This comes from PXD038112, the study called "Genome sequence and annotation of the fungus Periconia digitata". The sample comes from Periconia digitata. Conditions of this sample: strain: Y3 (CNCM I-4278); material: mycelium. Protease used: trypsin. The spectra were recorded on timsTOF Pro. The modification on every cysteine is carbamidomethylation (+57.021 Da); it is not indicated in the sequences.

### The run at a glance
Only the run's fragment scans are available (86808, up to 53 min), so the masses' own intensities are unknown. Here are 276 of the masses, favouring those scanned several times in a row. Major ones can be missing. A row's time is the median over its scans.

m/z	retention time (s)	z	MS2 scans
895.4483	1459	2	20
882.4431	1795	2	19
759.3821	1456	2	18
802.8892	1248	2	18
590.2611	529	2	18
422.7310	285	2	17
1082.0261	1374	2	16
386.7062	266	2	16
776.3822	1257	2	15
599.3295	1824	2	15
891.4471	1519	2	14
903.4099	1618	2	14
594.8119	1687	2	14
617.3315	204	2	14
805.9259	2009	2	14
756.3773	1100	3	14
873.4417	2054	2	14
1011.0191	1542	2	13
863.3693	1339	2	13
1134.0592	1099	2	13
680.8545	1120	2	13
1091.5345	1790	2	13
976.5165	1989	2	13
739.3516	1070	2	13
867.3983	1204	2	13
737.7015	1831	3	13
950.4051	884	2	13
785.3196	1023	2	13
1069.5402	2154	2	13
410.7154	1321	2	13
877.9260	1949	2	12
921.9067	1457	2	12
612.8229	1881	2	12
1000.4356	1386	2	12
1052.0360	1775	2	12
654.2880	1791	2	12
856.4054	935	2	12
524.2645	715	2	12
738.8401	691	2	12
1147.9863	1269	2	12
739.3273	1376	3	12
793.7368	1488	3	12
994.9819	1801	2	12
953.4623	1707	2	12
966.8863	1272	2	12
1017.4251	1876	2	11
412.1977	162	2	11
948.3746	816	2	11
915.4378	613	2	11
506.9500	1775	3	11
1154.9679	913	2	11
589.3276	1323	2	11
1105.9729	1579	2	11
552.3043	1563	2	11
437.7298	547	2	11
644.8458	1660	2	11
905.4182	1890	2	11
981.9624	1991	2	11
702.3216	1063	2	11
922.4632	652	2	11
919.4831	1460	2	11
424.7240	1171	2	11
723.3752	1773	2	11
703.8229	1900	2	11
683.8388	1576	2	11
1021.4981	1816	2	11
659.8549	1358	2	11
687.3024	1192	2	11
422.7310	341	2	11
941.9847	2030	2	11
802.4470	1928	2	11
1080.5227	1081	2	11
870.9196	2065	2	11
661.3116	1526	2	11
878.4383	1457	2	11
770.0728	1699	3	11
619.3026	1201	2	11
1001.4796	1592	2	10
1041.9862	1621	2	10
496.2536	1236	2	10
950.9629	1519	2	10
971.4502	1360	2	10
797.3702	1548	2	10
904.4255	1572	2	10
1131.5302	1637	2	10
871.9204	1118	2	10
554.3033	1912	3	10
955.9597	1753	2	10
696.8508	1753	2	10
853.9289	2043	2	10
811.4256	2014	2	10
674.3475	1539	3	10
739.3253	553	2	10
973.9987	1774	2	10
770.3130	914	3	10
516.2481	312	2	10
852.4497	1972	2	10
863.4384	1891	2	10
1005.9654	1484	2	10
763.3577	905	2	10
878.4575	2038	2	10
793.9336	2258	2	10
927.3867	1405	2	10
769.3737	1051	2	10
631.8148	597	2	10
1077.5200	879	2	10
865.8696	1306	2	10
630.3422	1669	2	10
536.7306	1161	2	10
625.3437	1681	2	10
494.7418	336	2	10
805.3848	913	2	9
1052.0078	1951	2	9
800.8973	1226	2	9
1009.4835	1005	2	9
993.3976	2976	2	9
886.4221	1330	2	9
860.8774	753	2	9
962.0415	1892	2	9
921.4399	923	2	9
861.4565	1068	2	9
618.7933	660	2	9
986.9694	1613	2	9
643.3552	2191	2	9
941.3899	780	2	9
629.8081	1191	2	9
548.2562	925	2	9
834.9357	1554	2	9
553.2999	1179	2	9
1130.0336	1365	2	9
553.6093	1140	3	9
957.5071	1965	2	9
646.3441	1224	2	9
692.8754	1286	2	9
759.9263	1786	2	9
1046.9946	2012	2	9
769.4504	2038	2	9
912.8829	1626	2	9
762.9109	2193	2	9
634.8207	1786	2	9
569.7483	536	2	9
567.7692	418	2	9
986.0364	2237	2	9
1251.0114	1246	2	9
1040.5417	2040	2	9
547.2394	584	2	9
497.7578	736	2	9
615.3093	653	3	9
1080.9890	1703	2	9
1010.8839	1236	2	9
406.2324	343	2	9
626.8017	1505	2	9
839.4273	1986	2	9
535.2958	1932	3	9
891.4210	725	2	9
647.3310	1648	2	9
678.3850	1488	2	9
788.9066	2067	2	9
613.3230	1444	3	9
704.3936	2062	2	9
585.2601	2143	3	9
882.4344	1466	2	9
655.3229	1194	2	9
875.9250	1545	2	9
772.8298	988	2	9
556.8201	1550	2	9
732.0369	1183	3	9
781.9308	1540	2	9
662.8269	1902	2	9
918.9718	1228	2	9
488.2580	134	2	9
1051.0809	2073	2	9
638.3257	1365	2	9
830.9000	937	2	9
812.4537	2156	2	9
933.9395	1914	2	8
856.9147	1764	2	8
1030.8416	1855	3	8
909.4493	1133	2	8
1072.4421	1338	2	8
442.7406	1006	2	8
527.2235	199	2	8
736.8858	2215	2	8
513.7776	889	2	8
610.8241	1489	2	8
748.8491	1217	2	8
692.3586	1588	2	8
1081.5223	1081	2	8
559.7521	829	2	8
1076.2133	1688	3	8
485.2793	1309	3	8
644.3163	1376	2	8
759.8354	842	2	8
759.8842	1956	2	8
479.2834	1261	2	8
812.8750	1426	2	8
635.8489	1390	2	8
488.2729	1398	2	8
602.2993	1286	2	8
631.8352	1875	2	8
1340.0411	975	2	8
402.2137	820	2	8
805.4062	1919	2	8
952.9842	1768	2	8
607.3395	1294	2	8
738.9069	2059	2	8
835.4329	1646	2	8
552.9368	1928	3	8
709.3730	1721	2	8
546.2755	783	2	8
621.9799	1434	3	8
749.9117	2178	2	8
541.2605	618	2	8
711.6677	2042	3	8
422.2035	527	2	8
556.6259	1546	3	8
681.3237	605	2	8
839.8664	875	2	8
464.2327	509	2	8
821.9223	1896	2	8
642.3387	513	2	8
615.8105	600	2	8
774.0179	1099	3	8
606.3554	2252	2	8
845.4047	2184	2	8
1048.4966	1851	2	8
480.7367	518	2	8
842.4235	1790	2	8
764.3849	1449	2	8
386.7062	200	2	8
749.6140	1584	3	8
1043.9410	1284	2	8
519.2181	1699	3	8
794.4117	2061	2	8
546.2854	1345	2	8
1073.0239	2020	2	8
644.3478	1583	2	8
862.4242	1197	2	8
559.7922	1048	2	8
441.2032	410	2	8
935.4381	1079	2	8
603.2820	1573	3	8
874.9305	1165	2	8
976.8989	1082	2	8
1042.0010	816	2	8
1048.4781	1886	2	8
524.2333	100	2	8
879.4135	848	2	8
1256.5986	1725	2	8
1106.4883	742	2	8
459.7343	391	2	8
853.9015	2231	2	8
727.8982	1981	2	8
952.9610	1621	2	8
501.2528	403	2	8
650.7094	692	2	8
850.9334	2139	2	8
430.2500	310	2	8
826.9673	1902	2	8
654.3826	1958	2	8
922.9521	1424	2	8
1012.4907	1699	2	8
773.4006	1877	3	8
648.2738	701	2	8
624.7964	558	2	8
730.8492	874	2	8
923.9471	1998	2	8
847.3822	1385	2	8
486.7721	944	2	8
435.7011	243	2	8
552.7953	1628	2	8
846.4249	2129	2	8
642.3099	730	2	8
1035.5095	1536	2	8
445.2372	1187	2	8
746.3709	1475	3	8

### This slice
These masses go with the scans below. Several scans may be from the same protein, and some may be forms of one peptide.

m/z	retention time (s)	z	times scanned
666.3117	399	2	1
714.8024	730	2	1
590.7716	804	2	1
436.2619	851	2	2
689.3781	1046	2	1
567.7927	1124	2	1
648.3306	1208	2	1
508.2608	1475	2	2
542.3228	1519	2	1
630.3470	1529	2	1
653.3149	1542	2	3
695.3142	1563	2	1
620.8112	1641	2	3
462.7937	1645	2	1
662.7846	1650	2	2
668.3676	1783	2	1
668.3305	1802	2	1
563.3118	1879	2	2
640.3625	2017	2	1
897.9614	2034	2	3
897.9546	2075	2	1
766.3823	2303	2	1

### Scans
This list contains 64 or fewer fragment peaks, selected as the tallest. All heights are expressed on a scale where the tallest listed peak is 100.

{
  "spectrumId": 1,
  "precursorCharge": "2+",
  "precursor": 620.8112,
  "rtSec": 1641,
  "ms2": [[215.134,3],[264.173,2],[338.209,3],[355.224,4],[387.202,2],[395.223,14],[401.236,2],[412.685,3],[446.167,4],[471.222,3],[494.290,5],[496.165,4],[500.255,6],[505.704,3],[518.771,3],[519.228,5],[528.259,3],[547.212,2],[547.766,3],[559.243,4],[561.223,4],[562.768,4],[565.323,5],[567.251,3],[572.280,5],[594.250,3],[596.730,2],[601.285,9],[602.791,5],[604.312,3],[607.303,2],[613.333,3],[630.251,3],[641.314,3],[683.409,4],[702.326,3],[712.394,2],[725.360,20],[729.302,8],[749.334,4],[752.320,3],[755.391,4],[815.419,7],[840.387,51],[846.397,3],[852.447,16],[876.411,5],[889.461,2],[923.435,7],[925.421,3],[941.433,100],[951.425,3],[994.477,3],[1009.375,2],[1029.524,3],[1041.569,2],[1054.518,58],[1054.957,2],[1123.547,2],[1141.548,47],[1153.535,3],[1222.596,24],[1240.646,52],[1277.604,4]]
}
Fragment matches:
395.223 y3
401.236 b4
446.167 int. DCAV
471.222 y8^2
494.290 y4
562.768 y10-17^2
725.360 y6
840.387 y7
846.397 b8
941.433 y8
1054.518 y9
1123.547 y10-18
1141.548 y10
Top candidate: VSLTDCAVFTK - 99%
Protein: FACT complex subunit (PDIGIT_LOCUS9132, A0A9W4UJA0)

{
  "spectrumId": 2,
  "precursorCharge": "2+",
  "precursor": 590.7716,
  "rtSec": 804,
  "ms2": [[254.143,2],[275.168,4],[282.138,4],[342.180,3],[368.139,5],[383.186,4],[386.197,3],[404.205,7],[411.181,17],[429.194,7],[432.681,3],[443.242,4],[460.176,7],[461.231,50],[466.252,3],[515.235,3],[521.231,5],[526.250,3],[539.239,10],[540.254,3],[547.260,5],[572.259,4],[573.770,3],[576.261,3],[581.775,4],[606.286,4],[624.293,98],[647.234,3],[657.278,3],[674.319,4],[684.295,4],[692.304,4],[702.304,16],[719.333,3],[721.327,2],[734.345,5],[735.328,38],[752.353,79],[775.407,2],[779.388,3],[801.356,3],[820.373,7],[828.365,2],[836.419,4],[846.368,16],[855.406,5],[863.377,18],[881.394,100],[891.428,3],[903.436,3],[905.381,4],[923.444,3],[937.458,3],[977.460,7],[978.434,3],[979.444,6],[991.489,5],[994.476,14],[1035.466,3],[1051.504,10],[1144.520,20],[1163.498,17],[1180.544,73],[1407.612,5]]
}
Fragment matches:
275.168 y3
282.138 b3-18
386.197 y4-18
404.205 y4
411.181 b4-18
429.194 b4
432.681 y8-17^2
461.231 y5
526.250 y10^2
539.239 b5-18
581.775 precursor-18^2
606.286 y6-18
624.293 y6
702.304 b6-18
734.345 y7-18
735.328 y7-17
752.353 y7
863.377 y8-18
881.394 y8
977.460 y9-17
994.476 y9
1051.504 y10
1180.544 precursor
Top candidate: EGLEQYGEGAK - 99%
Protein: FACT complex subunit (PDIGIT_LOCUS9132, A0A9W4UJA0)

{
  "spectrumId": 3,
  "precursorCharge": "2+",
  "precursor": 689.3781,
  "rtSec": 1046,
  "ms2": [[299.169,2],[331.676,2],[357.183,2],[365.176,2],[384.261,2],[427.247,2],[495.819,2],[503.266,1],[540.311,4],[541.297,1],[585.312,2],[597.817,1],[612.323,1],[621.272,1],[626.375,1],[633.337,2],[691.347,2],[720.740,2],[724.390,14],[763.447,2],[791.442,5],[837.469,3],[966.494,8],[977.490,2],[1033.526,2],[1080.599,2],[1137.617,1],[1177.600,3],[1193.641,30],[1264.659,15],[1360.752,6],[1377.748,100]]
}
Fragment matches:
299.169 b4
540.311 y9^2
541.297 b6
724.390 y6
763.447 a8
791.442 b8
837.469 y7
966.494 y8
1033.526 b10
1193.641 y11
1264.659 y12
Top candidate: IAGGLEIHQNGLR - 99%
Protein: FACT complex subunit (PDIGIT_LOCUS9132, A0A9W4UJA0)

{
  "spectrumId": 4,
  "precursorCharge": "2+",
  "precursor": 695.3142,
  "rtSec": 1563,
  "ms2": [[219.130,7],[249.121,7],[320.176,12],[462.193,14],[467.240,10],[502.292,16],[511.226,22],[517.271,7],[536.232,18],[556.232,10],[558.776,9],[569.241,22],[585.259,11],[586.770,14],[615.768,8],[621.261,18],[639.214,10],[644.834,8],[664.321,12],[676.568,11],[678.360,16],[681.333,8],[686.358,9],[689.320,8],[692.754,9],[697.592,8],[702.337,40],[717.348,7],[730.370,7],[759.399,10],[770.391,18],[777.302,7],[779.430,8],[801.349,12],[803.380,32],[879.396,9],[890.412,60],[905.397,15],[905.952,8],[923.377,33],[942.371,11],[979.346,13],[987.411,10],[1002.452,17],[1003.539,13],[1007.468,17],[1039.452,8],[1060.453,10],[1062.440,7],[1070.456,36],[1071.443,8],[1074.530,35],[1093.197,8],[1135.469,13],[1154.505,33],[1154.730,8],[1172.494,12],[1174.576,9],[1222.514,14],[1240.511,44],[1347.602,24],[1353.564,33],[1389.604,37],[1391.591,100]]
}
Fragment matches:
219.130 y2
320.176 y3
462.193 b9^2
467.240 y4
511.226 b5
621.261 b12-17^2
879.396 y8
923.377 b9
1070.456 b10
1240.511 b12-18
Top candidate: NASHTPEADFTSL - 50%
Protein: FACT complex subunit (PDIGIT_LOCUS9132, A0A9W4UJA0), if the peptide is right

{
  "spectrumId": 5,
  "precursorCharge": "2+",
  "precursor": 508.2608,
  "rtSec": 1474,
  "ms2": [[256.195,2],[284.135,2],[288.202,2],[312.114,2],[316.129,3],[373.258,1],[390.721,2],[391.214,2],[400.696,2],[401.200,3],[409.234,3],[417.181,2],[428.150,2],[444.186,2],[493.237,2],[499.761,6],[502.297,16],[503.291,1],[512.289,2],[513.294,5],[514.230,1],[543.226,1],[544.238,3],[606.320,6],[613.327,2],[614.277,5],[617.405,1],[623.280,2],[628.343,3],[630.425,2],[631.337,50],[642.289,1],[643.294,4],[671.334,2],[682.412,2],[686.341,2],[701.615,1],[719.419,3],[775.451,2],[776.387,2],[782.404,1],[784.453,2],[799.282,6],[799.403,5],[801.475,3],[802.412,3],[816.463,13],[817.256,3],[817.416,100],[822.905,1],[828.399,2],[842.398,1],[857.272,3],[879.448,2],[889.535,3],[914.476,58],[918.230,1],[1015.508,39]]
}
Fragment matches:
316.129 int. WE
373.258 y3
400.696 y6-17^2
502.297 y4
514.230 b4
544.238 int. WEEV
613.327 y5-18
631.337 y5
799.403 y6-18
817.416 y6
914.476 y7
Top candidate: TPWEEVVR - 99%
Protein: NAD-dependent epimerase/dehydratase domain-containing protein (PDIGIT_LOCUS388, A0A9W4U1N1)

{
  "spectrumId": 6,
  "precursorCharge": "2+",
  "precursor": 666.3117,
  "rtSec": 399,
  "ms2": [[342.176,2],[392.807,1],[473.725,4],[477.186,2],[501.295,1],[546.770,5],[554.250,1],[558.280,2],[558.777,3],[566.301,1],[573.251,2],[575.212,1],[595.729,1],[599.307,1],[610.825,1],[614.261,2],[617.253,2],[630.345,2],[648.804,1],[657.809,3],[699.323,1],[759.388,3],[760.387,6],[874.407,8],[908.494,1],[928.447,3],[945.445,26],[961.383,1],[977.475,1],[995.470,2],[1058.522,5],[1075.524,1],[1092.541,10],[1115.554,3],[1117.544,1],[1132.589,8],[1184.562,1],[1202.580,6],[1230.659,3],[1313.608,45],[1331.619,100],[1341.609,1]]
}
Fragment matches:
501.295 y4
558.280 y10^2
558.777 y10^2 M+1
573.251 b6
630.345 y5
657.809 precursor-17^2
759.388 y6
874.407 y7
945.445 y8
1058.522 y9
1115.554 y10
1184.562 y11-18
1202.580 y11
1331.619 precursor
Top candidate: ESGLADEEEKPK - 99%
Protein: FACT complex subunit (PDIGIT_LOCUS9132, A0A9W4UJA0)

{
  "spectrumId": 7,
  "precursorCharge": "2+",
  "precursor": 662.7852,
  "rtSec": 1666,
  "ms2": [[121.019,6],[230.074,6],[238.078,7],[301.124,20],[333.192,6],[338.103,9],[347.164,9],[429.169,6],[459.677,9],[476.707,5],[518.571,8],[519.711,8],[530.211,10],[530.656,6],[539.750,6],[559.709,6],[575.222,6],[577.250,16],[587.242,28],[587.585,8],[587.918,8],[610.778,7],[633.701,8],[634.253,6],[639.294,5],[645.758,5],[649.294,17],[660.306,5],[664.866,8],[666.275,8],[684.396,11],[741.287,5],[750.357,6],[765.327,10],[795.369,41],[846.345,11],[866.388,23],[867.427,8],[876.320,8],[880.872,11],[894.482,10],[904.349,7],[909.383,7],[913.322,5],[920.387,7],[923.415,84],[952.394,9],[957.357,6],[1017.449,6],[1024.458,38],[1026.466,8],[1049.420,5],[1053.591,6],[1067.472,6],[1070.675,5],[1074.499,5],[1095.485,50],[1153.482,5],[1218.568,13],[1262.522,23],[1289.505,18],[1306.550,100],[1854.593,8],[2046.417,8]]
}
Fragment matches:
230.074 b2
333.192 y2
347.164 int. GAFA
530.211 b6
539.750 y10-17^2
577.250 y4
795.369 y6
866.388 y7
923.415 y8
1024.458 y9
1095.485 y10
Top candidate: DNATGAFADEWK - 99%
Protein: FACT complex subunit (PDIGIT_LOCUS9132, A0A9W4UJA0)

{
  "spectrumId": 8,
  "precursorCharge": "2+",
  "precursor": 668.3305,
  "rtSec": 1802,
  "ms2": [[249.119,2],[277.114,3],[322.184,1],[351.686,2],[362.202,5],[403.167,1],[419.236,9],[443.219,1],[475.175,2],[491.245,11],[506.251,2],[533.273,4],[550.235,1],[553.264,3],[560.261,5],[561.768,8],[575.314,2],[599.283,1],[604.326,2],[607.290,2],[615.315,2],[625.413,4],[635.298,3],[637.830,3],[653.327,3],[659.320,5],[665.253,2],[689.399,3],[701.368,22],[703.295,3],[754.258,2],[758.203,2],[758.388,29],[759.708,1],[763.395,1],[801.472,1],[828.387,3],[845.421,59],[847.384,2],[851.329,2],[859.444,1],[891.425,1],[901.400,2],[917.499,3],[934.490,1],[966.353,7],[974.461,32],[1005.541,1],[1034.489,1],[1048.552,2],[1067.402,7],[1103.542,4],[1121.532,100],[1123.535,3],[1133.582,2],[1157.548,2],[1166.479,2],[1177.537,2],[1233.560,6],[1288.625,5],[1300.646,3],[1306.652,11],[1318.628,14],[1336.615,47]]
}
Fragment matches:
249.119 int. FE-28
277.114 int. FE
322.184 y2
362.202 b3
419.236 y3
491.245 b4
533.273 y4
560.261 b5-18
635.298 b6
659.320 precursor-18^2
701.368 y6
758.388 y7
828.387 y8-17
845.421 y8
974.461 y9
1121.532 y10
Top candidate: TIFESGPANPFR - 99%
Protein: NAD-dependent epimerase/dehydratase domain-containing protein (PDIGIT_LOCUS388, A0A9W4U1N1)

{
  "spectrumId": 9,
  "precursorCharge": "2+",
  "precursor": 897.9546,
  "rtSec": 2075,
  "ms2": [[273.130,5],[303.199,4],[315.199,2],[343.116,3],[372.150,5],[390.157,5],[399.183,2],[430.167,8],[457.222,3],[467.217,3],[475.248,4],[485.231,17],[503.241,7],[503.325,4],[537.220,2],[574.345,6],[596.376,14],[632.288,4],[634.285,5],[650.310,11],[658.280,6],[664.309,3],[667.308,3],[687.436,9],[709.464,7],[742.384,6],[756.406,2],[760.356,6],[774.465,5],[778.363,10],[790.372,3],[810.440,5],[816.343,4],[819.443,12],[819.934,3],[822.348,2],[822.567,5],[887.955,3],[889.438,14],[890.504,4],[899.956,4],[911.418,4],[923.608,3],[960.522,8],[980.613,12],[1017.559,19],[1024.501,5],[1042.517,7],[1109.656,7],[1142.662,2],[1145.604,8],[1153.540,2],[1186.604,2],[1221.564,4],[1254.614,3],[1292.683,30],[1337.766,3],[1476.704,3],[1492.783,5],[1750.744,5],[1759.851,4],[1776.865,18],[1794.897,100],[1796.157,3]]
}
Fragment matches:
303.199 y3
372.150 b4-18
390.157 b4
475.248 a5
485.231 b5-18
503.241 b5
574.345 y6
632.288 b6-18
650.310 b6
687.436 y7
760.356 b7-18
774.465 y8
778.363 b7
889.438 precursor-17^2
960.522 y10
1017.559 y11
1145.604 y12
1221.564 b12
1292.683 y13
1492.783 y15
1794.897 precursor
Top candidate: STNSIFQGADSIATVVGK - 99%
Protein: FACT complex subunit (PDIGIT_LOCUS9132, A0A9W4UJA0)

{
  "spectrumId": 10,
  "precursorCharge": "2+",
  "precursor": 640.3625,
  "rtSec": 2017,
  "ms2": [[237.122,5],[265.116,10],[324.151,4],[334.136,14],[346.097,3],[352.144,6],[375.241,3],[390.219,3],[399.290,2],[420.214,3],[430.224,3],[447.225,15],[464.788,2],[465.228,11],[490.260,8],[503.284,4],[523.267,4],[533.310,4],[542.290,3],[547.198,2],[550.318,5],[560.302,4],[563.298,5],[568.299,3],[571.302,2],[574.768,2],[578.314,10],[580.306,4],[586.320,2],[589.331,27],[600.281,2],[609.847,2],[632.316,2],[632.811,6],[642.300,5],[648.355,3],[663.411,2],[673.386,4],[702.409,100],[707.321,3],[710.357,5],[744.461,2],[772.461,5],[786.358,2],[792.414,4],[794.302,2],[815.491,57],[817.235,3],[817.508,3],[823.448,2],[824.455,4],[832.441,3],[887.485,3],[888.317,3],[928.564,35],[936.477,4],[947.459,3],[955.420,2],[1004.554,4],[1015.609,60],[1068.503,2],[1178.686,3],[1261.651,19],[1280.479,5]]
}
Fragment matches:
237.122 a2
265.116 b2
324.151 a3
334.136 b3-18
352.144 b3
375.241 y3
447.225 b4-18
464.788 y8^2
465.228 b4
490.260 y4
550.318 a5
560.302 b5-18
578.314 b5
589.331 y5
673.386 b6-18
702.409 y6
772.461 b7-18
815.491 y7
887.485 b8-18
928.564 y8
1015.609 y9
1178.686 y10
Top candidate: TYSLILVDTVR - 99%
Protein: FACT complex subunit (PDIGIT_LOCUS9132, A0A9W4UJA0)

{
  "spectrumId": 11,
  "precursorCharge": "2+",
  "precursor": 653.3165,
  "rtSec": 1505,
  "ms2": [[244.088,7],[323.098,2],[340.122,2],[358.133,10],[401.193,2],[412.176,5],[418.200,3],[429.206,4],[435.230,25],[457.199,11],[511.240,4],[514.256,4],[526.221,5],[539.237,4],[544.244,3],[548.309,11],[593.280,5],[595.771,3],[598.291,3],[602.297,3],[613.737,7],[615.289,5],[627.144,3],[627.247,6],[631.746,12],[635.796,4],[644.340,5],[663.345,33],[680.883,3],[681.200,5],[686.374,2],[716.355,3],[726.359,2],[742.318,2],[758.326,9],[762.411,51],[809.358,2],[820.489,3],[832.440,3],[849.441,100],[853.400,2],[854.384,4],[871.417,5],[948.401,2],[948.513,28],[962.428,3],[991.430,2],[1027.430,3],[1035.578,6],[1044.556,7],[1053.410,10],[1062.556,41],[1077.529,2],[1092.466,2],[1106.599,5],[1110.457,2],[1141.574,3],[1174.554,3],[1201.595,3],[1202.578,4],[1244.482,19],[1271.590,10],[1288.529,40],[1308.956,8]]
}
Fragment matches:
244.088 b2
340.122 b3-18
358.133 b3
418.200 y3-17
429.206 a4
435.230 y3
457.199 b4
526.221 b5-18
544.244 b5
548.309 y4
663.345 y5
758.326 b7
762.411 y6
849.441 y7
853.400 b8-18
854.384 b8-17
871.417 b8
948.513 y8
1044.556 y9-18
1062.556 y9
1174.554 y10-17
Top candidate: NENVSVDIPYR - 99%
Protein: FACT complex subunit (PDIGIT_LOCUS9132, A0A9W4UJA0)

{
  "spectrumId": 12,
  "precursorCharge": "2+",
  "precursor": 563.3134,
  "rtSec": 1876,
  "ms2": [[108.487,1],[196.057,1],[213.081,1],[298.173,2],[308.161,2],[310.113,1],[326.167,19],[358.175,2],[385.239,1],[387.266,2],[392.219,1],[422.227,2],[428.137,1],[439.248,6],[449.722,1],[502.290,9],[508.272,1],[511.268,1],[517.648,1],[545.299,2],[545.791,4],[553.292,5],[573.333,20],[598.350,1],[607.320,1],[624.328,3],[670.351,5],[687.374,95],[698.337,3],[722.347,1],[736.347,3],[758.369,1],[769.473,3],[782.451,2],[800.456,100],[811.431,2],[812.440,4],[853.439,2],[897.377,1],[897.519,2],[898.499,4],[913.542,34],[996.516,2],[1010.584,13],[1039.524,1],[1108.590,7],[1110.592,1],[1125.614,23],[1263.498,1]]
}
Fragment matches:
213.081 b2
298.173 a3
308.161 b3-18
326.167 b3
387.266 y3
392.219 y7-17^2
439.248 b4
502.290 y4
553.292 b5
573.333 y5
624.328 b6
670.351 y6-17
687.374 y6
782.451 y7-18
800.456 y7
913.542 y8
1010.584 y9
1125.614 precursor
Top candidate: DPLLNADLVR - 99%
Protein: NAD-dependent epimerase/dehydratase domain-containing protein (PDIGIT_LOCUS388, A0A9W4U1N1)

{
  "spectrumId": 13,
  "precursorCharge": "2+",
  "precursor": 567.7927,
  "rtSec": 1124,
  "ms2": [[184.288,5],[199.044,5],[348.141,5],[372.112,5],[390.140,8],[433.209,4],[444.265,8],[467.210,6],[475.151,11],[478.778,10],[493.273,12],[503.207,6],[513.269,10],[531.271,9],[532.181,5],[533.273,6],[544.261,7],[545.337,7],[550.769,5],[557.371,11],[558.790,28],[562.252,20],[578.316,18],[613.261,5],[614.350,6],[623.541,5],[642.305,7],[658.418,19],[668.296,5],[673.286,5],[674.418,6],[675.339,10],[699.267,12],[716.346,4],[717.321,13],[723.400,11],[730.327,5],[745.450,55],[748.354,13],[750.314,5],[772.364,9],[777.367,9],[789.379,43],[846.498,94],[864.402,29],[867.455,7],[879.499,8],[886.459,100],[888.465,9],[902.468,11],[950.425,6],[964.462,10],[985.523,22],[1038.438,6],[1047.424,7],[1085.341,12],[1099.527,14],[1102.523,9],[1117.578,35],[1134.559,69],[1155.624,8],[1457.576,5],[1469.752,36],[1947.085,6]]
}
Fragment matches:
390.140 b3
478.778 y9-18^2
557.371 y5
558.790 precursor-18^2
658.418 y6
673.286 b6-18
745.450 y7
772.364 b7-18
846.498 y8
Top candidate: CQTSTLVGLR - 75%
Protein: NAD-dependent epimerase/dehydratase domain-containing protein (PDIGIT_LOCUS388, A0A9W4U1N1), if the peptide is right

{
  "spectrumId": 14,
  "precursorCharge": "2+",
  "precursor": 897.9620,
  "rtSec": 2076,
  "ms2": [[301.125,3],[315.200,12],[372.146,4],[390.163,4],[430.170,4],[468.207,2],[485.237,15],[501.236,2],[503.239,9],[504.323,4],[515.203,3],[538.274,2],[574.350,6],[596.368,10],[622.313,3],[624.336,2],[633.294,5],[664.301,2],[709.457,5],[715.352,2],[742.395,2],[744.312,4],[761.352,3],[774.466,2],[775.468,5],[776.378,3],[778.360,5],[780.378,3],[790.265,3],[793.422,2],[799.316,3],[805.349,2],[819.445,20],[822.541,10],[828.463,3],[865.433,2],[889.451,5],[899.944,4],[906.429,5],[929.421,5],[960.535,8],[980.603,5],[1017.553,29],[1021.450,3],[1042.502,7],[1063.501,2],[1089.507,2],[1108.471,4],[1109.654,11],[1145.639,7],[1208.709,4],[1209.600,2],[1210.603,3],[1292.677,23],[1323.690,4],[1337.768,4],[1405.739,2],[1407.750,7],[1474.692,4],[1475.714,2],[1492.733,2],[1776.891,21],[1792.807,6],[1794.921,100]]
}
Same precursor as scan 9 and at about the same time. Shared peaks include that scan's b4, b5, b7, y6, y8, y10, y11 and y13.
Fragment matches:
372.146 b4-18
390.163 b4
485.237 b5-18
503.239 b5
574.350 y6
633.294 b6-17
761.352 b7-17
774.466 y8
778.360 b7
889.451 precursor-17^2
906.429 b9
960.535 y10
1017.553 y11
1021.450 b10
1108.471 b11
1292.677 y13
1405.739 y14
1474.692 b15-18
1475.714 b15-17
1492.733 b15
1794.921 precursor
Top candidate: STNSIFQGADSIATVVGK - 99%
Protein: FACT complex subunit (PDIGIT_LOCUS9132, A0A9W4UJA0)

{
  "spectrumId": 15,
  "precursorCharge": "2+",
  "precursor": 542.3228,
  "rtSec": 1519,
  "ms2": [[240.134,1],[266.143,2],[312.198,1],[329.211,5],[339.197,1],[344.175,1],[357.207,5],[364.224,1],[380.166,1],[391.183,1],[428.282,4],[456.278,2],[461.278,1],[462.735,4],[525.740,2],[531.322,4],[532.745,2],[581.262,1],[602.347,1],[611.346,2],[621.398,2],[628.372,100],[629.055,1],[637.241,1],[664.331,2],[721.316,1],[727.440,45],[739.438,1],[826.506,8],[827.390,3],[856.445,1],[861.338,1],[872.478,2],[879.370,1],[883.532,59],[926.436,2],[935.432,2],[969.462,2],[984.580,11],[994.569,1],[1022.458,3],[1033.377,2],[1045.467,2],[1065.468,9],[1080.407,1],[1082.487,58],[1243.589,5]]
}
Fragment matches:
240.134 b3-18
339.197 b4-18
357.207 b4
364.224 y7^2
428.282 a5
456.278 b5
531.322 y5
611.346 y6-17
628.372 y6
727.440 y7
739.438 b8
826.506 y8
883.532 y9
984.580 y10
Top candidate: VTGVVPSVGLR - 99%
Protein: NAD-dependent epimerase/dehydratase domain-containing protein (PDIGIT_LOCUS388, A0A9W4U1N1)

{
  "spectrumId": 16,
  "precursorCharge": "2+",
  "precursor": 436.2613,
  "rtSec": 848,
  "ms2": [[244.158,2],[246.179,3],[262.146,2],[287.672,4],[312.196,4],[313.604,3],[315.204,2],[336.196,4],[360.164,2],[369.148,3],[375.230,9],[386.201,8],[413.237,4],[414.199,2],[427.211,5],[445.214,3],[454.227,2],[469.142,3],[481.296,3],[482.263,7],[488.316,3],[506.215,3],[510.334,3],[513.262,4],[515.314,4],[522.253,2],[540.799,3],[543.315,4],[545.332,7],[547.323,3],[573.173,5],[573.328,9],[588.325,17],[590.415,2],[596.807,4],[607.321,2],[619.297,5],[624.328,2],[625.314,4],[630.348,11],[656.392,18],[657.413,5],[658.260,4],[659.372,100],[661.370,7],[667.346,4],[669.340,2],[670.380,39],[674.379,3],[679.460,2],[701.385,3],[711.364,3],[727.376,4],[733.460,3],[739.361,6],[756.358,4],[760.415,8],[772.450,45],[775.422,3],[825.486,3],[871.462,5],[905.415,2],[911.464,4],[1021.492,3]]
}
Fragment matches:
246.179 y2
413.237 b4
588.325 y5
659.372 y6
772.450 y7
Top candidate: VLAENVVK - 70%
Protein: NAD-dependent epimerase/dehydratase domain-containing protein (PDIGIT_LOCUS388, A0A9W4U1N1), if the peptide is right

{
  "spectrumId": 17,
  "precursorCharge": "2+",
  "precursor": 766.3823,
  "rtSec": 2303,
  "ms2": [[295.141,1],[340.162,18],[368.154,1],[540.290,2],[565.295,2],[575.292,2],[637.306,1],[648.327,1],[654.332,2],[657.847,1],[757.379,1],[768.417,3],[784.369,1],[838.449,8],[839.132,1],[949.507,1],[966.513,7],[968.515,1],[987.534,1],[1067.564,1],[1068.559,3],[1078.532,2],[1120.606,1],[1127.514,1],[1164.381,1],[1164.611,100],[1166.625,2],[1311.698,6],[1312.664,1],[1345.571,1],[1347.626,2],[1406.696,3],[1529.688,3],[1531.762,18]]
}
Fragment matches: no ion series assigned
Top candidate: no peptide assigned

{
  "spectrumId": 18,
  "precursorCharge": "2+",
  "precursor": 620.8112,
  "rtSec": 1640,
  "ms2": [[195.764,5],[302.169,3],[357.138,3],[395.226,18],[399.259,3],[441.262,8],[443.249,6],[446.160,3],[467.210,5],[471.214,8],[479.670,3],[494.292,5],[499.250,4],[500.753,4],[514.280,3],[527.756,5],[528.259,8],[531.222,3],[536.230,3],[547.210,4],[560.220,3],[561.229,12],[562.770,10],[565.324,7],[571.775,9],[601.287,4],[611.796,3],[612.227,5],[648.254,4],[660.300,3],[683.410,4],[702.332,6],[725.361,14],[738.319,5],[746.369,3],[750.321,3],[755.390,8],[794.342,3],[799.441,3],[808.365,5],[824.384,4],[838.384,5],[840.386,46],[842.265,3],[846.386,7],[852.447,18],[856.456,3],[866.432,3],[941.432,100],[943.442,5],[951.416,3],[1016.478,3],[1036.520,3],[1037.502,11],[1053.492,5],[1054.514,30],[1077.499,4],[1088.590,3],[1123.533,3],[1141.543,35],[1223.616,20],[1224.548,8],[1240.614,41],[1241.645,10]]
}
Same precursor as scan 1 and at about the same time. Recurring here: that scan's y3, y4, y6, y7, y8, y8^2, y9 and y10.
Fragment matches:
302.169 int. SLT
395.226 y3
471.214 y8^2
494.292 y4
527.756 y9^2
562.770 y10-17^2
565.324 y5
611.796 precursor-18^2
725.361 y6
840.386 y7
846.386 b8
941.432 y8
1036.520 y9-18
1037.502 y9-17
1054.514 y9
1123.533 y10-18
1141.543 y10
1240.614 precursor
Top candidate: VSLTDCAVFTK - 99%
Protein: FACT complex subunit (PDIGIT_LOCUS9132, A0A9W4UJA0)

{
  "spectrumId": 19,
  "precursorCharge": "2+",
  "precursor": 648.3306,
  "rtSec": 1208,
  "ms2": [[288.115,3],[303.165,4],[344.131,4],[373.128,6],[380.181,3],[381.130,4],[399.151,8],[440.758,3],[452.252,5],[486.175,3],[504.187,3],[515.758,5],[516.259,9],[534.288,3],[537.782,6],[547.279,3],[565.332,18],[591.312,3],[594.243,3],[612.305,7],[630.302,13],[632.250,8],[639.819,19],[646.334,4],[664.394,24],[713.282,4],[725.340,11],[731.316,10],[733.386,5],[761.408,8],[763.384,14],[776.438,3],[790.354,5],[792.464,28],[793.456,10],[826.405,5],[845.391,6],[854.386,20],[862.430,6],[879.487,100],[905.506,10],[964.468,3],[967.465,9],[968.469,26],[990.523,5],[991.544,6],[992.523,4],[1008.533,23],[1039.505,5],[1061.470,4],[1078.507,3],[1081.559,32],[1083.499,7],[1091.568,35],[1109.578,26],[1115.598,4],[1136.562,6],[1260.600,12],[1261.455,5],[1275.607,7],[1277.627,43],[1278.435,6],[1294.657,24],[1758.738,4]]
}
Fragment matches:
288.115 b3
399.151 b4-18
452.252 y4
486.175 b5-18
504.187 b5
565.332 y5
632.250 b6
639.819 precursor-17^2
664.394 y6
731.316 b7
792.464 y7
826.405 b8-18
879.487 y8
990.523 y9-18
1008.533 y9
1061.470 b10-17
1078.507 b10
1091.568 y10-18
1109.578 y10
Top candidate: GETESQVLAYAK - 90%
Protein: NAD-dependent epimerase/dehydratase domain-containing protein (PDIGIT_LOCUS388, A0A9W4U1N1)

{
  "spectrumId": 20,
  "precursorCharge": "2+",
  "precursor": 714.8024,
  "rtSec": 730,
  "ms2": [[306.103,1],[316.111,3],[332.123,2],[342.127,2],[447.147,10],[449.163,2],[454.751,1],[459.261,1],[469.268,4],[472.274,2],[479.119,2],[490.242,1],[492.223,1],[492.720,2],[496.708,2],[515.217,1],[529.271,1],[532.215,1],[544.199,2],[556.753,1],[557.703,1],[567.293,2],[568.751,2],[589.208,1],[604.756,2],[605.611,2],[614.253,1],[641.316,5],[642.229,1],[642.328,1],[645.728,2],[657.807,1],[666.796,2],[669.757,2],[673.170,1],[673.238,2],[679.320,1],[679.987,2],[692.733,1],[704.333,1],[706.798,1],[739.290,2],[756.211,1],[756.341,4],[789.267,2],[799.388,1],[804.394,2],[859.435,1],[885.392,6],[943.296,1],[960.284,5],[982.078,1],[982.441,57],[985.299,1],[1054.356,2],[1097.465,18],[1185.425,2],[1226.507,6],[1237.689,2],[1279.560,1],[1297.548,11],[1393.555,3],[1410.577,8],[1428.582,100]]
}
Fragment matches:
316.111 int. AED
332.123 b3
342.127 int. EDP
447.147 b4
469.268 y5
544.199 b5
604.756 y12-18^2
641.316 y7
673.238 b6
756.341 y8
885.392 y9
982.441 y10
1097.465 y11
1185.425 b12
1226.507 y12
1297.548 y13
1428.582 precursor
Top candidate: MAEDPEDGDGPAPK - 99%
Protein: H/ACA ribonucleoprotein complex non-core subunit NAF1 (PDIGIT_LOCUS7666, A0A9W4UES5)

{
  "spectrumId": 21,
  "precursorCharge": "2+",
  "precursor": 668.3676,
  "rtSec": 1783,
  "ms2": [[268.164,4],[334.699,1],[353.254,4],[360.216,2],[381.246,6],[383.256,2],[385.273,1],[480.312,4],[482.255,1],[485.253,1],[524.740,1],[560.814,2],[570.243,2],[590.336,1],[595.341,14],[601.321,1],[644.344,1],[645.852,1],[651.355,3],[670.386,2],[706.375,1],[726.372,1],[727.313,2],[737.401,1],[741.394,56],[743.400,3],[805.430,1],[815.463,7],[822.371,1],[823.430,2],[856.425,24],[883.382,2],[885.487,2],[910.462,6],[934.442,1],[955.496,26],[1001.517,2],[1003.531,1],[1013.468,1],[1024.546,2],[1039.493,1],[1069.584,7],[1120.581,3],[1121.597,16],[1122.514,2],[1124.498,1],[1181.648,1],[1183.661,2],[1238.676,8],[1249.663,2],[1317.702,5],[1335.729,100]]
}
Fragment matches:
268.164 b3
353.254 a4
381.246 b4
480.312 b5
595.341 b6
644.344 y6
741.394 y7
856.425 y8
955.496 y9
1181.648 y11
1238.676 y12
1335.729 precursor
Top candidate: PGLIVDPGNLGQR - 99%
Protein: NAD-dependent epimerase/dehydratase domain-containing protein (PDIGIT_LOCUS388, A0A9W4U1N1)

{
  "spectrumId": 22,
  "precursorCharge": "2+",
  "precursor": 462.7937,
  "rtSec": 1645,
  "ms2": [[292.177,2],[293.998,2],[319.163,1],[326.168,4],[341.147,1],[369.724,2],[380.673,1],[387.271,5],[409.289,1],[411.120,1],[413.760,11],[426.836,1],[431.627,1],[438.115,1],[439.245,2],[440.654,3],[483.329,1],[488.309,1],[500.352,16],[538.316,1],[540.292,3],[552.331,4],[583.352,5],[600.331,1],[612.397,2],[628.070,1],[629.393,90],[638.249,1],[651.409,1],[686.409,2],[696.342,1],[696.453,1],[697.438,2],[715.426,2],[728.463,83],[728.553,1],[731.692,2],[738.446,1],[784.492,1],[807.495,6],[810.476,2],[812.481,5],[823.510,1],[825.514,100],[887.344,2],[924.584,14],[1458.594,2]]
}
Fragment matches:
326.168 int. PVE
387.271 y3
483.329 y4-17
500.352 y4
538.316 b5
629.393 y5
651.409 b6
728.463 y6
807.495 y7-18
825.514 y7
924.584 precursor
Top candidate: VPVEILVR - 99%
Protein: FACT complex subunit (PDIGIT_LOCUS9132, A0A9W4UJA0)

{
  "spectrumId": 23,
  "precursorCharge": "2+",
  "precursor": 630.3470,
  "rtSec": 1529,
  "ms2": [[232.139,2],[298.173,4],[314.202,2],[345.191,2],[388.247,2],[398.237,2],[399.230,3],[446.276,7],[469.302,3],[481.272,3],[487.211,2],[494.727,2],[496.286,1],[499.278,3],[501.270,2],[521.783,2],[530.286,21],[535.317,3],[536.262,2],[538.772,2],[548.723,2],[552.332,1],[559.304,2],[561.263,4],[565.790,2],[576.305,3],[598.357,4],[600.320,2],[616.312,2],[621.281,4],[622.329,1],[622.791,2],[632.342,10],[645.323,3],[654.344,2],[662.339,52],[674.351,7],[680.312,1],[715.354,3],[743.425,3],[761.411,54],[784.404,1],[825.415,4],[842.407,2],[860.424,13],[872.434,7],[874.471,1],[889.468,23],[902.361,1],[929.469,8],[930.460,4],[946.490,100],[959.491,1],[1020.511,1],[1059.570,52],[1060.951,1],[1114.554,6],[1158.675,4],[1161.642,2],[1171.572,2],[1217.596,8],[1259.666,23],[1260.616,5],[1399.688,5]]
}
Fragment matches:
232.139 y2
314.202 b3
398.237 int. VIGQ
446.276 y4
481.272 b5-18
499.278 b5
521.783 y10-17^2
530.286 y10^2
598.357 b6
645.323 y6-17
662.339 y6
761.411 y7
872.434 y8-17
889.468 y8
929.469 y9-17
946.490 y9
1059.570 y10
Top candidate: TVIGQVSETIGR - 99%
Protein: H/ACA ribonucleoprotein complex non-core subunit NAF1 (PDIGIT_LOCUS7666, A0A9W4UES5)

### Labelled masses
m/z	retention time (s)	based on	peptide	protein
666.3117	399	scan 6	ESGLADEEEKPK	FACT complex subunit (A0A9W4UJA0)
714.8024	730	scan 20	MAEDPEDGDGPAPK	H/ACA ribonucleoprotein complex non-core subunit NAF1 (A0A9W4UES5)
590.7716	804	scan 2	EGLEQYGEGAK	FACT complex subunit (A0A9W4UJA0)
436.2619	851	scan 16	VLAENVVK (uncertain)	NAD-dependent epimerase/dehydratase domain-containing protein (A0A9W4U1N1), if the peptide is right
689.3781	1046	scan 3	IAGGLEIHQNGLR	FACT complex subunit (A0A9W4UJA0)
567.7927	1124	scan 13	CQTSTLVGLR (uncertain)	NAD-dependent epimerase/dehydratase domain-containing protein (A0A9W4U1N1), if the peptide is right
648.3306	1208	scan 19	GETESQVLAYAK	NAD-dependent epimerase/dehydratase domain-containing protein (A0A9W4U1N1)
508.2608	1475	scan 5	TPWEEVVR	NAD-dependent epimerase/dehydratase domain-containing protein (A0A9W4U1N1)
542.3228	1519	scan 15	VTGVVPSVGLR	NAD-dependent epimerase/dehydratase domain-containing protein (A0A9W4U1N1)
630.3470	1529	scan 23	TVIGQVSETIGR	H/ACA ribonucleoprotein complex non-core subunit NAF1 (A0A9W4UES5)
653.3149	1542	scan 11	NENVSVDIPYR	FACT complex subunit (A0A9W4UJA0)
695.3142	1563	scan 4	NASHTPEADFTSL (uncertain)	FACT complex subunit (A0A9W4UJA0), if the peptide is right
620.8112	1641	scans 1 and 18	VSLTDCAVFTK	FACT complex subunit (A0A9W4UJA0)
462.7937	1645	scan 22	VPVEILVR	FACT complex subunit (A0A9W4UJA0)
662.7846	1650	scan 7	DNATGAFADEWK	FACT complex subunit (A0A9W4UJA0)
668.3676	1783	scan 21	PGLIVDPGNLGQR	NAD-dependent epimerase/dehydratase domain-containing protein (A0A9W4U1N1)
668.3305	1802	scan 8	TIFESGPANPFR	NAD-dependent epimerase/dehydratase domain-containing protein (A0A9W4U1N1)
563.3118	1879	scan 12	DPLLNADLVR	NAD-dependent epimerase/dehydratase domain-containing protein (A0A9W4U1N1)
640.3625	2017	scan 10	TYSLILVDTVR	FACT complex subunit (A0A9W4UJA0)
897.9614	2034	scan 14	STNSIFQGADSIATVVGK	FACT complex subunit (A0A9W4UJA0)
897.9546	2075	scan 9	STNSIFQGADSIATVVGK	FACT complex subunit (A0A9W4UJA0)
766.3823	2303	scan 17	unknown	-

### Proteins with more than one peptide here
- Scans 1, 2, 3, 6, 7, 9, 10, 11, 14, 18 and 22: 9 peptides of FACT complex subunit (PDIGIT_LOCUS9132, A0A9W4UJA0). These scans cover residues 93-110, 164-171, 202-213, 470-491, 562-572, 740-752, 862-872 and 1069-1080 of its 1084 residues. Scan 4 may belong here too.
- Scans 5, 8, 12, 15, 19 and 21: 6 peptides of NAD-dependent epimerase/dehydratase domain-containing protein (PDIGIT_LOCUS388, A0A9W4U1N1). These scans cover residues 89-96, 108-119, 147-158, 171-183, 191-201 and 218-227 of its 232 residues. Scans 13 and 16 may belong here too.
- Scans 20 and 23: 2 peptides of H/ACA ribonucleoprotein complex non-core subunit NAF1 (PDIGIT_LOCUS7666, A0A9W4UES5). These scans cover residues 247-260 and 325-336 of its 785 residues.